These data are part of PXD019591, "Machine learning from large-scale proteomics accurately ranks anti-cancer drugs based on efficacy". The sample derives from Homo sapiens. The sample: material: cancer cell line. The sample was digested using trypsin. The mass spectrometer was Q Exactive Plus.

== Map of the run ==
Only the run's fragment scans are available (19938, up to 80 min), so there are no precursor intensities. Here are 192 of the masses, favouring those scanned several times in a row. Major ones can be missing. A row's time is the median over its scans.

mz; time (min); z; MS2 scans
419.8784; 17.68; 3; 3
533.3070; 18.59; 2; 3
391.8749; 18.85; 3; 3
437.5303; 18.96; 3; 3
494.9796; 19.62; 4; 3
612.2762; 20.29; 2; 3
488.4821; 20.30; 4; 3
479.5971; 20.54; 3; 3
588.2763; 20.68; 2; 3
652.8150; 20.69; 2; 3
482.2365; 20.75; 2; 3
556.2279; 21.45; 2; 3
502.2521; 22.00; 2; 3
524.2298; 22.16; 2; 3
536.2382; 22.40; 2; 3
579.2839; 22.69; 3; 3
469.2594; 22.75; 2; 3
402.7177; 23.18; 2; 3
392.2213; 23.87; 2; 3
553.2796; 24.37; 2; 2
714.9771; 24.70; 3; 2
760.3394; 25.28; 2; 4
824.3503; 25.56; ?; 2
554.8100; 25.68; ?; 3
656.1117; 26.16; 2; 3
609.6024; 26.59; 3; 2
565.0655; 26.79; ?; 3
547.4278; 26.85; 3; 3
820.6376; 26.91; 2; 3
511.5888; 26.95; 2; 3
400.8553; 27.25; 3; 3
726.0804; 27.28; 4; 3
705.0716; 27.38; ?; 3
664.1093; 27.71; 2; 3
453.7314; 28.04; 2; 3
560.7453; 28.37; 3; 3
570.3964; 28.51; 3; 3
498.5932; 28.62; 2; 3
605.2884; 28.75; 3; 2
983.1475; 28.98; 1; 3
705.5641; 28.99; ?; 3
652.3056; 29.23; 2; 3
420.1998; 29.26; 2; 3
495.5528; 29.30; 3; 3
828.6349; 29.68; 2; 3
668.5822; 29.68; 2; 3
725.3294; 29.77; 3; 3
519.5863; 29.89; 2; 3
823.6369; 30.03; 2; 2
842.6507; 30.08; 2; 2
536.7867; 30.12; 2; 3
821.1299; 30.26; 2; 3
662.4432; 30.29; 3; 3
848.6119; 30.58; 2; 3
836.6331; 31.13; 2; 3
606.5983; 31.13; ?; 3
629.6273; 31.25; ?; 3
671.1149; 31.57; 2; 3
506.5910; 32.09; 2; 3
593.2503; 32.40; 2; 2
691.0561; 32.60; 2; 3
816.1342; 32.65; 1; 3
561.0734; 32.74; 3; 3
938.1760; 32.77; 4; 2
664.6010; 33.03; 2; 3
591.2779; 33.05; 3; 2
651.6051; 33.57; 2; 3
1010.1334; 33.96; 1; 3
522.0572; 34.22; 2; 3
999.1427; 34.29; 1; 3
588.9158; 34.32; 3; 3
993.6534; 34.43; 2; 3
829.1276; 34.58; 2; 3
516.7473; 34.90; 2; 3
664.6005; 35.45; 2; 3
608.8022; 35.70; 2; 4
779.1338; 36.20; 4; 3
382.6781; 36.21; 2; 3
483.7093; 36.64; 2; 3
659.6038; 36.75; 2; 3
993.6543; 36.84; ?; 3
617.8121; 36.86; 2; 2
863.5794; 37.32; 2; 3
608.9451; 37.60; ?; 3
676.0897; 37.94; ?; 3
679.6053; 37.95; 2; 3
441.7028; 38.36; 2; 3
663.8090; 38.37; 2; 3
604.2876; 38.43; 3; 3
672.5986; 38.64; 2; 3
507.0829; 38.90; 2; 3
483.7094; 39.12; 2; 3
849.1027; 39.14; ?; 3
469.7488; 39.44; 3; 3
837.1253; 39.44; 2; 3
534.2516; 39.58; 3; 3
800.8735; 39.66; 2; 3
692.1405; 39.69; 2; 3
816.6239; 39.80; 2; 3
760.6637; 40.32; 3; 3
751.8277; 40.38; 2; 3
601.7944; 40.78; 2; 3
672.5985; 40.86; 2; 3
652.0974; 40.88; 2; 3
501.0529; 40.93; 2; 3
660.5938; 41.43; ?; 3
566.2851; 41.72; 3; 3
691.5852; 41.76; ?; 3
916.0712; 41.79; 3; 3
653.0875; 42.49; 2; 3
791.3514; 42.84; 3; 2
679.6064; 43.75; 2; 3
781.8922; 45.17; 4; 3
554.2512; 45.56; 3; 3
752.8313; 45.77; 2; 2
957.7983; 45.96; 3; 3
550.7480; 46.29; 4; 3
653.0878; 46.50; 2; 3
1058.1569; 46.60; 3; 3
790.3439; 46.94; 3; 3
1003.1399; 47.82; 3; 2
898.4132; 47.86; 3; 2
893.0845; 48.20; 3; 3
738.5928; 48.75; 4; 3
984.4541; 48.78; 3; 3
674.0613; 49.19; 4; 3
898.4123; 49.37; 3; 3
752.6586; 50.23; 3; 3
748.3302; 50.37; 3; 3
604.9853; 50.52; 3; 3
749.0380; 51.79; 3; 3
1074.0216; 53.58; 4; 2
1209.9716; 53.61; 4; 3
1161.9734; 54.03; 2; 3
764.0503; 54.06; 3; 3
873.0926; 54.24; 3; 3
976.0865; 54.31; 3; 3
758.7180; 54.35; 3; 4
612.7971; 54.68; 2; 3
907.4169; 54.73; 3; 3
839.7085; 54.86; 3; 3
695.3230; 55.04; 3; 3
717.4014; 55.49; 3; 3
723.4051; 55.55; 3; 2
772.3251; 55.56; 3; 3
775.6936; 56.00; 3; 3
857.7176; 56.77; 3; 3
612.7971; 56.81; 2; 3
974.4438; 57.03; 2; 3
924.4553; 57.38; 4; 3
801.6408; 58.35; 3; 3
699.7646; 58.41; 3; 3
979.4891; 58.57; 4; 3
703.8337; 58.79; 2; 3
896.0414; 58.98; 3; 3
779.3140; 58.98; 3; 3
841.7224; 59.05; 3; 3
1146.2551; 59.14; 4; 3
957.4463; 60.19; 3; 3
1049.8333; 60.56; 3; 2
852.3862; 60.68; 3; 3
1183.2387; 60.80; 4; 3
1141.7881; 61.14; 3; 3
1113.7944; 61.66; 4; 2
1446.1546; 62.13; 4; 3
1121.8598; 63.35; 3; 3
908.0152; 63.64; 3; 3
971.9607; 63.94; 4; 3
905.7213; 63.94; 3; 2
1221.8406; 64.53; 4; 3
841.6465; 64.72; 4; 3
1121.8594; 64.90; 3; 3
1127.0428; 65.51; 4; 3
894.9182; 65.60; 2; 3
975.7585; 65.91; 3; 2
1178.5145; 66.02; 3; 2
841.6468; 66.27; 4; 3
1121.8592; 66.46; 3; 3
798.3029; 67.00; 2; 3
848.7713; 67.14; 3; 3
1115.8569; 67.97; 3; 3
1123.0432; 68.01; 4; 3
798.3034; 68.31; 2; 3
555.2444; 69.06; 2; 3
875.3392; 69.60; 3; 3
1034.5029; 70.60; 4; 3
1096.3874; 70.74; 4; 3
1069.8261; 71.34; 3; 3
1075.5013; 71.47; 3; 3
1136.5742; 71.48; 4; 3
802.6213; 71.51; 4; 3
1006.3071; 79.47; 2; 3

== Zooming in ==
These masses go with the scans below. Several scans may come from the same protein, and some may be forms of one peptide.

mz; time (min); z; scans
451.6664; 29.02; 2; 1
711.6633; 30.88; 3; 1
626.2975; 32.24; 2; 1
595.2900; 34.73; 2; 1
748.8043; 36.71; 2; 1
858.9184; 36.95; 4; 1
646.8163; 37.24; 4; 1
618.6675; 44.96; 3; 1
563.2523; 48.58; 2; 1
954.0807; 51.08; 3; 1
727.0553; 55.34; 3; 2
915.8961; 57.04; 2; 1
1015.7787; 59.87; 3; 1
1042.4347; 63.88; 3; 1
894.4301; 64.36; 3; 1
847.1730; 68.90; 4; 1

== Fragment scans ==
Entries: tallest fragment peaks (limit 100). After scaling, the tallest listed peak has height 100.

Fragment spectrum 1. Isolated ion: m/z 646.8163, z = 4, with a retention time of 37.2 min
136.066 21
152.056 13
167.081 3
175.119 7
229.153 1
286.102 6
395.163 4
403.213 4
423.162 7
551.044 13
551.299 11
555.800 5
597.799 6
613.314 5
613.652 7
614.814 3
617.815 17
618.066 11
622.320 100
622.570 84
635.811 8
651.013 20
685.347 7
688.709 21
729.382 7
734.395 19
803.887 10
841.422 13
Fragment matches: y_1 at 175.119, y_6 at 729.382, y_9^2 at 555.800, y_10^2 at 635.811, y_11^2 at 685.347, y_14^2 at 841.422, y_15^3 at 613.314, y_16^3 at 651.013, y_17^3 at 688.709, y_18^3 at 734.395, y_18^4 at 551.044, b_3-H3PO4 at 286.102, b_4-H3PO4 at 423.162, b_7-H3PO4^2 at 403.213, p-H3PO4^4 at 622.320, y_18^4 iso1 at 551.299, y_15^3 iso1 at 613.652, p-H3PO4^4 iso1 at 622.570
Likeliest peptide: S(+79.97)SEHLLRPSQVC(+57.02)PQRPLSQER
Probability correct: 0.50
Runners-up: SS(+79.97)EHLLRPSQVC(+57.02)PQRPLSQER 0.45
The site of the modification is ambiguous.
From: Cingulin-like protein 1 (CGNL1, Q0VF96)

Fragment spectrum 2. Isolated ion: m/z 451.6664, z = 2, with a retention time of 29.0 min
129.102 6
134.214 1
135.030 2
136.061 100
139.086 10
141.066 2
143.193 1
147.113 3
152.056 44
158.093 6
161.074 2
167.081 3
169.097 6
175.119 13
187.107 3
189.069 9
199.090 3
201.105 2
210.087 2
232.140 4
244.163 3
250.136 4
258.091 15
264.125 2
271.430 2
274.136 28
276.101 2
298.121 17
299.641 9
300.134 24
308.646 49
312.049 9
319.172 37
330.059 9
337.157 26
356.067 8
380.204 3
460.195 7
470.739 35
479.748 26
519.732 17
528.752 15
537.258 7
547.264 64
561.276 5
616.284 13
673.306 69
Fragment matches: y_1 at 175.119, y_3 at 319.172, y_5 at 547.264, y_5^2 at 274.136, b_2 at 189.069, b_3 at 356.067, y_1-NH3 at 158.093, y_6-H3PO4 at 616.284, y_6-H3PO4^2 at 308.646, y_7-H3PO4 at 673.306, y_7-H3PO4^2 at 337.157, b_3-H3PO4 at 258.091, a_2 at 161.074, int(MGS) at 276.101
Likeliest peptide: MGS(+79.97)PMGSR
Probability correct: 0.99
From: Paraspeckle component 1 (PSPC1, Q8WXF1)

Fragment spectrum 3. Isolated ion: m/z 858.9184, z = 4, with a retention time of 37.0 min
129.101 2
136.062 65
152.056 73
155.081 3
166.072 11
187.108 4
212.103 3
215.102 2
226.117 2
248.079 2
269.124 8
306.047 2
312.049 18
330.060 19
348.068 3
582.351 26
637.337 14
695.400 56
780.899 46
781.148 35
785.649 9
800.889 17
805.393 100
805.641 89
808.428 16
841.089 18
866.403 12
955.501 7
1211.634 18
Fragment matches: y_10^2 at 582.351, y_12^2 at 695.400, y_17^2 at 955.501, y_17^3 at 637.337, y_24^3 at 841.089, y_33^4 at 805.393, b_2 at 215.102, a_2 at 187.108, y_33^4 iso1 at 805.641
Likeliest peptide: DVPGGGPSSSAPAGAEADGPKAS(+79.97)PEARPQIPTKPR
Probability correct: 0.55
Runners-up: anything else 0.45
From: MICAL-like protein 1 (MICALL1, Q8N3F8), if the peptide is right

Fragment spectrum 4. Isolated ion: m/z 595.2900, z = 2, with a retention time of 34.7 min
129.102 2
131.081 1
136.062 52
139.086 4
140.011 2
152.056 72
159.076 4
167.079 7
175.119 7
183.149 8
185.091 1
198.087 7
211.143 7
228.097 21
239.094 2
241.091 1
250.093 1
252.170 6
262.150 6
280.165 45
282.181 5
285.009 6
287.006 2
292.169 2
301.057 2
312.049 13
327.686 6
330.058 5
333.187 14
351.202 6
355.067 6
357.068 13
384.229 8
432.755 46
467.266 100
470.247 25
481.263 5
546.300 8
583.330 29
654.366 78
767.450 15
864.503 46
Fragment matches: y_1 at 175.119, y_2 at 262.150, y_3 at 333.187, y_4 at 470.247, y_5 at 583.330, y_5^2 at 292.169, y_6 at 654.366, y_6^2 at 327.686, y_7 at 767.450, y_7^2 at 384.229, y_8 at 864.503, y_8^2 at 432.755, b_2 at 159.076, y_9-H3PO4^2 at 467.266, b_3-H3PO4 at 228.097, a_2 at 131.081, p-H3PO4^2 at 546.300, int(PL-CO) at 183.149, int(PL) at 211.143, int(PLA) at 282.181
Likeliest peptide: SAS(+79.97)PLALHASR
Probability correct: 0.99
From: MICAL-like protein 1 (MICALL1, Q8N3F8)

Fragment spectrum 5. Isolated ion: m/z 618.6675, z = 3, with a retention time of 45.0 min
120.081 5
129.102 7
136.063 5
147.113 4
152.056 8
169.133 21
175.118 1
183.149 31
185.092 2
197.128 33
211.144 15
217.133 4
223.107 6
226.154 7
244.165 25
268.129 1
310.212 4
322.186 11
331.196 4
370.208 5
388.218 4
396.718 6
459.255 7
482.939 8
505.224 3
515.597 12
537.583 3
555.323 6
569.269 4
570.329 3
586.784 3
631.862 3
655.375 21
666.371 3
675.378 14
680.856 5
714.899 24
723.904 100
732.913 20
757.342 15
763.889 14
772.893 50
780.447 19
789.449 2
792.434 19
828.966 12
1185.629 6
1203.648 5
Fragment matches: y_1 at 147.113, y_2 at 244.165, y_3 at 331.196, y_4 at 388.218, y_5 at 459.255, y_7 at 655.375, y_13^2 at 680.856, y_15^2 at 772.893, y_15^3 at 515.597, b_2 at 197.128, b_3 at 310.212, y_1-H2O at 129.102, y_2-H2O at 226.154, y_4-H2O at 370.208, y_13-H3PO4^2 at 631.862, y_14-H3PO4^2 at 675.378, y_15-H3PO4^2 at 723.904, y_15-H2O^2 at 763.889, y_16-H3PO4^2 at 780.447, y_17-H3PO4^2 at 828.966, a_2 at 169.133, int(PL-CO) at 183.149, int(PS) at 185.092, int(PL) at 211.144, int(PSTIR) at 555.323
Likeliest peptide: VPLPSTIRPAS(+79.97)PVAGSPK
Probability correct: 0.95
From: Isoform 2 of Bifunctional coenzyme A synthase (COASY, Q13057-2) (or a close relative)

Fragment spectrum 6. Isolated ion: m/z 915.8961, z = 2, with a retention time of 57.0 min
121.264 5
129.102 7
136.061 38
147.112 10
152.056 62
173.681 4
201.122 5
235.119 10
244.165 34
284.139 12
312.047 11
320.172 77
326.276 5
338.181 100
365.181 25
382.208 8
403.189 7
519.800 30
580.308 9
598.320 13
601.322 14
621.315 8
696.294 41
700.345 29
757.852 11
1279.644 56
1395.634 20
Fragment matches: y_1 at 147.112, y_2 at 244.165, y_6 at 696.294, b_2 at 201.122, b_3 at 338.181, b_5 at 621.315, y_1-H2O at 129.102, y_6-H3PO4 at 598.320, y_12-H3PO4 at 1395.634, b_3-H2O at 320.172, int(HP) at 235.119, int(PW) at 284.139
Likeliest peptide: SLHPWYGIT(+79.97)PTSS(+79.97)PK
Probability correct: 0.30
Runners-up: SLHPWYGIT(+79.97)PTS(+79.97)SPK 0.20; SLHPWY(+79.97)GITPTSS(+79.97)PK 0.15; SLHPWY(+79.97)GITPTS(+79.97)SPK 0.10; anything else 0.25
The site of the modification is ambiguous.
From: MICAL-like protein 1 (MICALL1, Q8N3F8), if the peptide is right

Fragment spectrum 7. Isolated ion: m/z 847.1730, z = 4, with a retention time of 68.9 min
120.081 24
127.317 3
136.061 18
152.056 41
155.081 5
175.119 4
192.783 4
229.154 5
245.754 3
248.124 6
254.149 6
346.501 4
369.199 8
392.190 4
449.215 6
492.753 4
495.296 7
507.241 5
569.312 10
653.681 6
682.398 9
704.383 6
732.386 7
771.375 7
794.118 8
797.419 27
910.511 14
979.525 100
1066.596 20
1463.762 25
Fragment matches: y_1 at 175.119, y_3 at 369.199, y_5 at 569.312, y_6 at 682.398, y_7 at 797.419, y_8 at 910.511, y_10 at 1066.596, y_14 at 1463.762, y_14^2 at 732.386, y_19^2 at 979.525, b_5-H3PO4 at 392.190, b_6-H3PO4 at 449.215, b_10-H3PO4 at 771.375, int(PG) at 155.081, int(PGV) at 254.149, int(PGVLQ) at 495.296, imm(F) at 120.081
Likeliest peptide: AGS(+79.97)PPGPPGAGGQLGFPGVLQGPQDGVIDLTVGHR
Probability correct: 0.90
From: Sine oculis-binding protein homolog (SOBP, A7XYQ1)

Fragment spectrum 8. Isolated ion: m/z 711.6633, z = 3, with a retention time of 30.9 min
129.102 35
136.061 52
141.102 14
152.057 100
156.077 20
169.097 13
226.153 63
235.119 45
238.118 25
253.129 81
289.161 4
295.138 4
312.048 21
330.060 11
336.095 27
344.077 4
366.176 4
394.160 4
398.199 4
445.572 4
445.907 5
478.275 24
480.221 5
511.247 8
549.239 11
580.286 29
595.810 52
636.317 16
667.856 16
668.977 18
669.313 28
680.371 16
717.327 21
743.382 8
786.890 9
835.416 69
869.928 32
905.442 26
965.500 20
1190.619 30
Fragment matches: y_1 at 156.077, y_2 at 253.129, y_4 at 478.275, y_6 at 680.371, y_7^2 at 398.199, y_9 at 965.500, y_11 at 1190.619, y_11^2 at 595.810, y_14^2 at 743.382, y_15^2 at 786.890, y_16^2 at 835.416, y_19^3 at 668.977, y_2-H2O at 235.119, y_17-H3PO4^2 at 869.928, y_18-H3PO4^2 at 905.442, b_5-H3PO4 at 366.176, int(AP-CO) at 141.102, int(AP) at 169.097, int(PK) at 226.153, int(PAS(+79.97)) at 336.095, int(PSASH) at 480.221, int(PQGLD) at 511.247, y_19^3 iso1 at 669.313
Likeliest peptide: GAPAS(+79.97)PSASHPQGLDTTPKPH
Probability correct: 0.99
From: Rho GTPase-activating protein 4 (ARHGAP4, P98171)

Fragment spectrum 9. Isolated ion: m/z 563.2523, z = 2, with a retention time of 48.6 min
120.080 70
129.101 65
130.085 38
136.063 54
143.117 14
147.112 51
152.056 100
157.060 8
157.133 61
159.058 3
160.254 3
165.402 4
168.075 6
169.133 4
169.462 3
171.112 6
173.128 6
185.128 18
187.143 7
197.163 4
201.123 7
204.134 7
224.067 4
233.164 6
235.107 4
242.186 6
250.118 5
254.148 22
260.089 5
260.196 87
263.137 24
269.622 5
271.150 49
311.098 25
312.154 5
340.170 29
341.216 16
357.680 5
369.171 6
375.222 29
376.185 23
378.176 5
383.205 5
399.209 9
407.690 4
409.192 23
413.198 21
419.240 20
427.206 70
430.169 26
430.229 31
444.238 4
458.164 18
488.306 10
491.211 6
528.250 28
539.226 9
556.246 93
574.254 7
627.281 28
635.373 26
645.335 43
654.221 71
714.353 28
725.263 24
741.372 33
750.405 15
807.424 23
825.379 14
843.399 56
Fragment matches: none made
Likeliest peptide: no reliable match

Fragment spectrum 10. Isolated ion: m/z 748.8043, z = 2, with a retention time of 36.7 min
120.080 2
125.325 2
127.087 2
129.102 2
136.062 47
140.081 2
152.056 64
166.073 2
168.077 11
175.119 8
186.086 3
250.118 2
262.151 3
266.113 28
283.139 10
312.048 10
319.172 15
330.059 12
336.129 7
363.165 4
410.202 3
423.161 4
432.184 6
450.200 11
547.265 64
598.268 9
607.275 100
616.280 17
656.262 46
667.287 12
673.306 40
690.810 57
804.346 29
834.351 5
Relative to scan 2, this peptide measures about 594.28 Da heavier. Recurring here: that scan's y_1, y_3 and y_5.
Fragment matches: y_1 at 175.119, y_2 at 262.151, y_3 at 319.172, y_5 at 547.265, y_12^2 at 656.262, b_2 at 186.086, b_3 at 283.139, y_6-H3PO4 at 616.280, y_7-H3PO4 at 673.306, y_8-H3PO4 at 804.346, y_12-H3PO4^2 at 607.275, b_2-H2O at 168.077, b_3-NH3 at 266.113, b_4-NH3 at 363.165, b_5-NH3 at 450.200, int(PPSQ) at 410.202, int(PPSQMG) at 598.268
Likeliest peptide: QGPPSQMGS(+79.97)PMGSR
Probability correct: 0.90
From: Paraspeckle component 1 (PSPC1, Q8WXF1)

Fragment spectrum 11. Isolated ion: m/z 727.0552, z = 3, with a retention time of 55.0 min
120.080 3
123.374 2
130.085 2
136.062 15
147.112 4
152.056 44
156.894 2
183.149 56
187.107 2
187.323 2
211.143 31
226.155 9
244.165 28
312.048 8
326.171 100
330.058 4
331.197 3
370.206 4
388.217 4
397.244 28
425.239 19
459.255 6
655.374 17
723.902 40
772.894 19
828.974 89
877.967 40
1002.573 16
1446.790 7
Relative to scan 5, this peptide measures about 325.16 Da heavier. Shared peaks include that scan's y_1, y_2, y_3, y_4, y_5, y_7 and y_15^2.
Fragment matches: y_1 at 147.112, y_2 at 244.165, y_3 at 331.197, y_4 at 388.217, y_5 at 459.255, y_7 at 655.374, y_15^2 at 772.894, y_17^2 at 877.967, b_2 at 211.143, b_3 at 326.171, b_4 at 425.239, y_1-NH3 at 130.085, y_2-H2O at 226.155, y_4-H2O at 370.206, y_15-H3PO4 at 1446.790, y_15-H3PO4^2 at 723.902, y_17-H3PO4^2 at 828.974, a_2 at 183.149, a_4 at 397.244
Likeliest peptide: PLDVPLPSTIRPAS(+79.97)PVAGSPK
Probability correct: 0.85
Runners-up: PLDVPLPS(+79.97)TIRPASPVAGSPK 0.10
The site of the modification is ambiguous.
From: Isoform 2 of Bifunctional coenzyme A synthase (COASY, Q13057-2) (or a close relative)

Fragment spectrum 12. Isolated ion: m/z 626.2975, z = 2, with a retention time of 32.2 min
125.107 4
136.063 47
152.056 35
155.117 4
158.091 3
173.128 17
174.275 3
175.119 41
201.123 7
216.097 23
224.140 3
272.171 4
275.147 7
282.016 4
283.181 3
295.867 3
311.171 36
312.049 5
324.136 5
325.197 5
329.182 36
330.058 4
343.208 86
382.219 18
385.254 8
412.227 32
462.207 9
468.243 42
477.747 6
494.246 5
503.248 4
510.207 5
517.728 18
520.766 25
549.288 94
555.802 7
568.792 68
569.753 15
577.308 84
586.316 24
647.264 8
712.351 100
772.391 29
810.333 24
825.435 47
Fragment matches: y_1 at 175.119, y_3 at 343.208, y_4 at 510.207, y_5 at 647.264, y_5^2 at 324.136, y_6 at 810.333, y_7^2 at 462.207, y_9^2 at 569.753, b_2 at 201.123, b_3 at 329.182, y_1-NH3 at 158.091, y_3-H2O at 325.197, y_4-H3PO4 at 412.227, y_5-H3PO4 at 549.288, y_5-H3PO4^2 at 275.147, y_6-H3PO4 at 712.351, y_7-H3PO4 at 825.435, y_8-NH3^2 at 517.728, y_9-H3PO4^2 at 520.766, b_3-H2O at 311.171, a_2 at 173.128, p-H3PO4^2 at 577.308, int(SQ) at 216.097
Likeliest peptide: LSQLYHS(+79.97)PAR
Probability correct: 0.99
From: ELAV-like protein 1 (ELAVL1, Q15717)

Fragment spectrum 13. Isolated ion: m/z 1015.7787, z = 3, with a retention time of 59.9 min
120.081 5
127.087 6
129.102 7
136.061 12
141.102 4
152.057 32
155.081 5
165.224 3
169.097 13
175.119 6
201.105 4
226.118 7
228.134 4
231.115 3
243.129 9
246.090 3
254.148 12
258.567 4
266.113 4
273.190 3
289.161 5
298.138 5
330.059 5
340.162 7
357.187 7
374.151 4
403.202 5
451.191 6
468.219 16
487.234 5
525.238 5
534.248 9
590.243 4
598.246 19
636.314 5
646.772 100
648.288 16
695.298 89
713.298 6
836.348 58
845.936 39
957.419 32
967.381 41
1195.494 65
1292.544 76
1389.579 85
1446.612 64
Fragment matches: y_1 at 175.119, y_2 at 289.161, y_3 at 403.202, y_4 at 534.248, y_5 at 648.288, y_7 at 836.348, y_8 at 967.381, y_10 at 1195.494, y_10^2 at 598.246, y_11 at 1292.544, y_11^2 at 646.772, y_12 at 1389.579, y_12^2 at 695.298, y_13 at 1446.612, y_18^2 at 957.419, b_5 at 487.234, b_8-NH3 at 713.298, int(GP-CO) at 127.087, int(PA-CO) at 141.102, int(GP) at 155.081, int(PA) at 169.097, int(PAG) at 226.118, int(IN) at 228.134, int(NM) at 246.090, int(PAGN) at 340.162, int(PAGNQ) at 468.219, int(PAGNQG) at 525.238, imm(F) at 120.081
Likeliest peptide: GAINMGDAFSPAPAGNQGPPPMMGMNMNNR
Probability correct: 0.90
From: Paraspeckle component 1 (PSPC1, Q8WXF1)

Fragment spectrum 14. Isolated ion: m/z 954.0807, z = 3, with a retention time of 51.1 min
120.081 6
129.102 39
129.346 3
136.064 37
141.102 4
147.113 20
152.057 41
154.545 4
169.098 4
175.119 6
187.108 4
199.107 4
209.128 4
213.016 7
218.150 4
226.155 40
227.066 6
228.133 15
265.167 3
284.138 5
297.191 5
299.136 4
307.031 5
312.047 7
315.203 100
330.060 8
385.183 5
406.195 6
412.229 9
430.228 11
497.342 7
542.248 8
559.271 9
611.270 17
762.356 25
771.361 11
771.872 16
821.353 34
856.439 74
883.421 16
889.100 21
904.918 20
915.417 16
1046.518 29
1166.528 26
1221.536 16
Fragment matches: y_1 at 147.113, y_2 at 218.150, y_3 at 315.203, y_4 at 430.228, y_5 at 559.271, y_8 at 856.439, y_11 at 1221.536, y_11^2 at 611.270, b_2 at 226.155, b_3 at 412.229, y_1-H2O at 129.102, y_3-H2O at 297.191, y_5-NH3 at 542.248, b_2-NH3 at 209.128, b_13-H3PO4^2 at 771.361, int(PA-CO) at 141.102, int(PA) at 169.098, int(PW) at 284.138, imm(F) at 120.081
Likeliest peptide: KPWT(+79.97)C(+57.02)FPKPSN(+0.98)SQPT(+79.97)SPSLEDPAK
Probability correct: 0.70
Runners-up: KPWT(+79.97)C(+57.02)FPKPSNSQ(+0.98)PT(+79.97)SPSLEDPAK 0.20; anything else 0.10
From: Cingulin-like protein 1 (CGNL1, Q0VF96)

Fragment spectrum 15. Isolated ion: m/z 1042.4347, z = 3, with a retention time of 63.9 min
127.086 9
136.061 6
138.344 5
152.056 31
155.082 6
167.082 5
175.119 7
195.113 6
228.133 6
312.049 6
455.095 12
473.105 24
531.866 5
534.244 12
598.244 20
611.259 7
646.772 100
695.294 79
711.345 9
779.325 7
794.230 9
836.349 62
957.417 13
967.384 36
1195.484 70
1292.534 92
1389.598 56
Against scan 13, the neutral mass is about 79.97 Da heavier. Shared peaks include that scan's y_8, y_10, y_10^2, y_11, y_11^2, y_12, y_12^2 and y_18^2.
Fragment matches: y_1 at 175.119, y_4 at 534.244, y_6 at 779.325, y_7 at 836.349, y_8 at 967.384, y_10 at 1195.484, y_10^2 at 598.244, y_11 at 1292.534, y_11^2 at 646.772, y_12 at 1389.598, y_12^2 at 695.294, y_18^2 at 957.417, int(GP-CO) at 127.086, int(GP) at 155.082, int(PP) at 195.113, int(IN) at 228.133
Likeliest peptide: GAINMGDAFS(+79.97)PAPAGNQGPPPMMGMNMNNR
Probability correct: 0.90
From: Paraspeckle component 1 (PSPC1, Q8WXF1)

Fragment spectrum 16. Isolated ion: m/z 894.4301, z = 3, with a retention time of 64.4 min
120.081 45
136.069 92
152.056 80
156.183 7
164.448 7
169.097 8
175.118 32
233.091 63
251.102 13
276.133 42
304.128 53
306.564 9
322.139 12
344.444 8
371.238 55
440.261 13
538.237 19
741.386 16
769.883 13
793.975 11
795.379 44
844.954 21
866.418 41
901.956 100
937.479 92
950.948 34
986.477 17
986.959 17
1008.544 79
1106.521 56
Fragment matches: y_1 at 175.118, y_3 at 371.238, y_4 at 538.237, y_10 at 1106.521, y_17^2 at 950.948, b_2 at 251.102, b_3 at 322.139, y_4-H3PO4 at 440.261, y_7-H3PO4 at 741.386, y_10-H3PO4 at 1008.544, y_17-H3PO4^2 at 901.956, y_18-H3PO4^2 at 937.479, b_2-H2O at 233.091, b_3-H2O at 304.128, int(AP) at 169.097, int(FQ) at 276.133, imm(F) at 120.081
Likeliest peptide: YSAFQLAPFQDHGLPAVSVDS(+79.97)PVR
Probability correct: 0.90
From: USP6 N-terminal-like protein (USP6NL, Q92738)

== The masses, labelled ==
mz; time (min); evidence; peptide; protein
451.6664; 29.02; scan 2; MGS(+79.97)PMGSR; PSPC1
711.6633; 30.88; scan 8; GAPAS(+79.97)PSASHPQGLDTTPKPH; ARHGAP4
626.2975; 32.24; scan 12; LSQLYHS(+79.97)PAR; ELAVL1
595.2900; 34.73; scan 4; SAS(+79.97)PLALHASR; MICALL1
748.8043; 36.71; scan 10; QGPPSQMGS(+79.97)PMGSR; PSPC1
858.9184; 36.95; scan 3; DVPGGGPSSSAPAGAEADGPKAS(+79.97)PEARPQIPTKPR (uncertain); MICALL1, if the peptide is right
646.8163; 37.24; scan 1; S(+79.97)SEHLLRPSQVC(+57.02)PQRPLSQER (site uncertain); CGNL1
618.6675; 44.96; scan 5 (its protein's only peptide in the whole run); VPLPSTIRPAS(+79.97)PVAGSPK; COASY (or a close relative) (rests on one peptide)
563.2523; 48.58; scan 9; not assigned; -
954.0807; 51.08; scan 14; KPWT(+79.97)C(+57.02)FPKPSN(+0.98)SQPT(+79.97)SPSLEDPAK (uncertain); CGNL1
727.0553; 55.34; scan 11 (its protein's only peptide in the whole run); PLDVPLPSTIRPAS(+79.97)PVAGSPK (site uncertain); COASY (or a close relative) (rests on one peptide)
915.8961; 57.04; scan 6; SLHPWYGIT(+79.97)PTSS(+79.97)PK (only a guess); MICALL1, if the peptide is right
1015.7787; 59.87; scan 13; GAINMGDAFSPAPAGNQGPPPMMGMNMNNR; PSPC1
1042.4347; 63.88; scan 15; GAINMGDAFS(+79.97)PAPAGNQGPPPMMGMNMNNR; PSPC1
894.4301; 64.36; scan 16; YSAFQLAPFQDHGLPAVSVDS(+79.97)PVR; USP6NL
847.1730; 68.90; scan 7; AGS(+79.97)PPGPPGAGGQLGFPGVLQGPQDGVIDLTVGHR; SOBP

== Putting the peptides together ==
- Scans 1 and 14: 2 peptides of Cingulin-like protein 1 (CGNL1, Q0VF96). These scans cover residues 187-210 and 414-434 of its 1302 residues.
- Scans 2, 10, 13 and 15: 3 peptides of Paraspeckle component 1 (PSPC1, Q8WXF1). These scans cover residues 400-429 and 469-482 of its 523 residues.
- Scans 5 and 11: 2 peptides of Isoform 2 of Bifunctional coenzyme A synthase (COASY, Q13057-2). These scans cover residues 194-214 of its 593 residues. Each could also come from a close relative.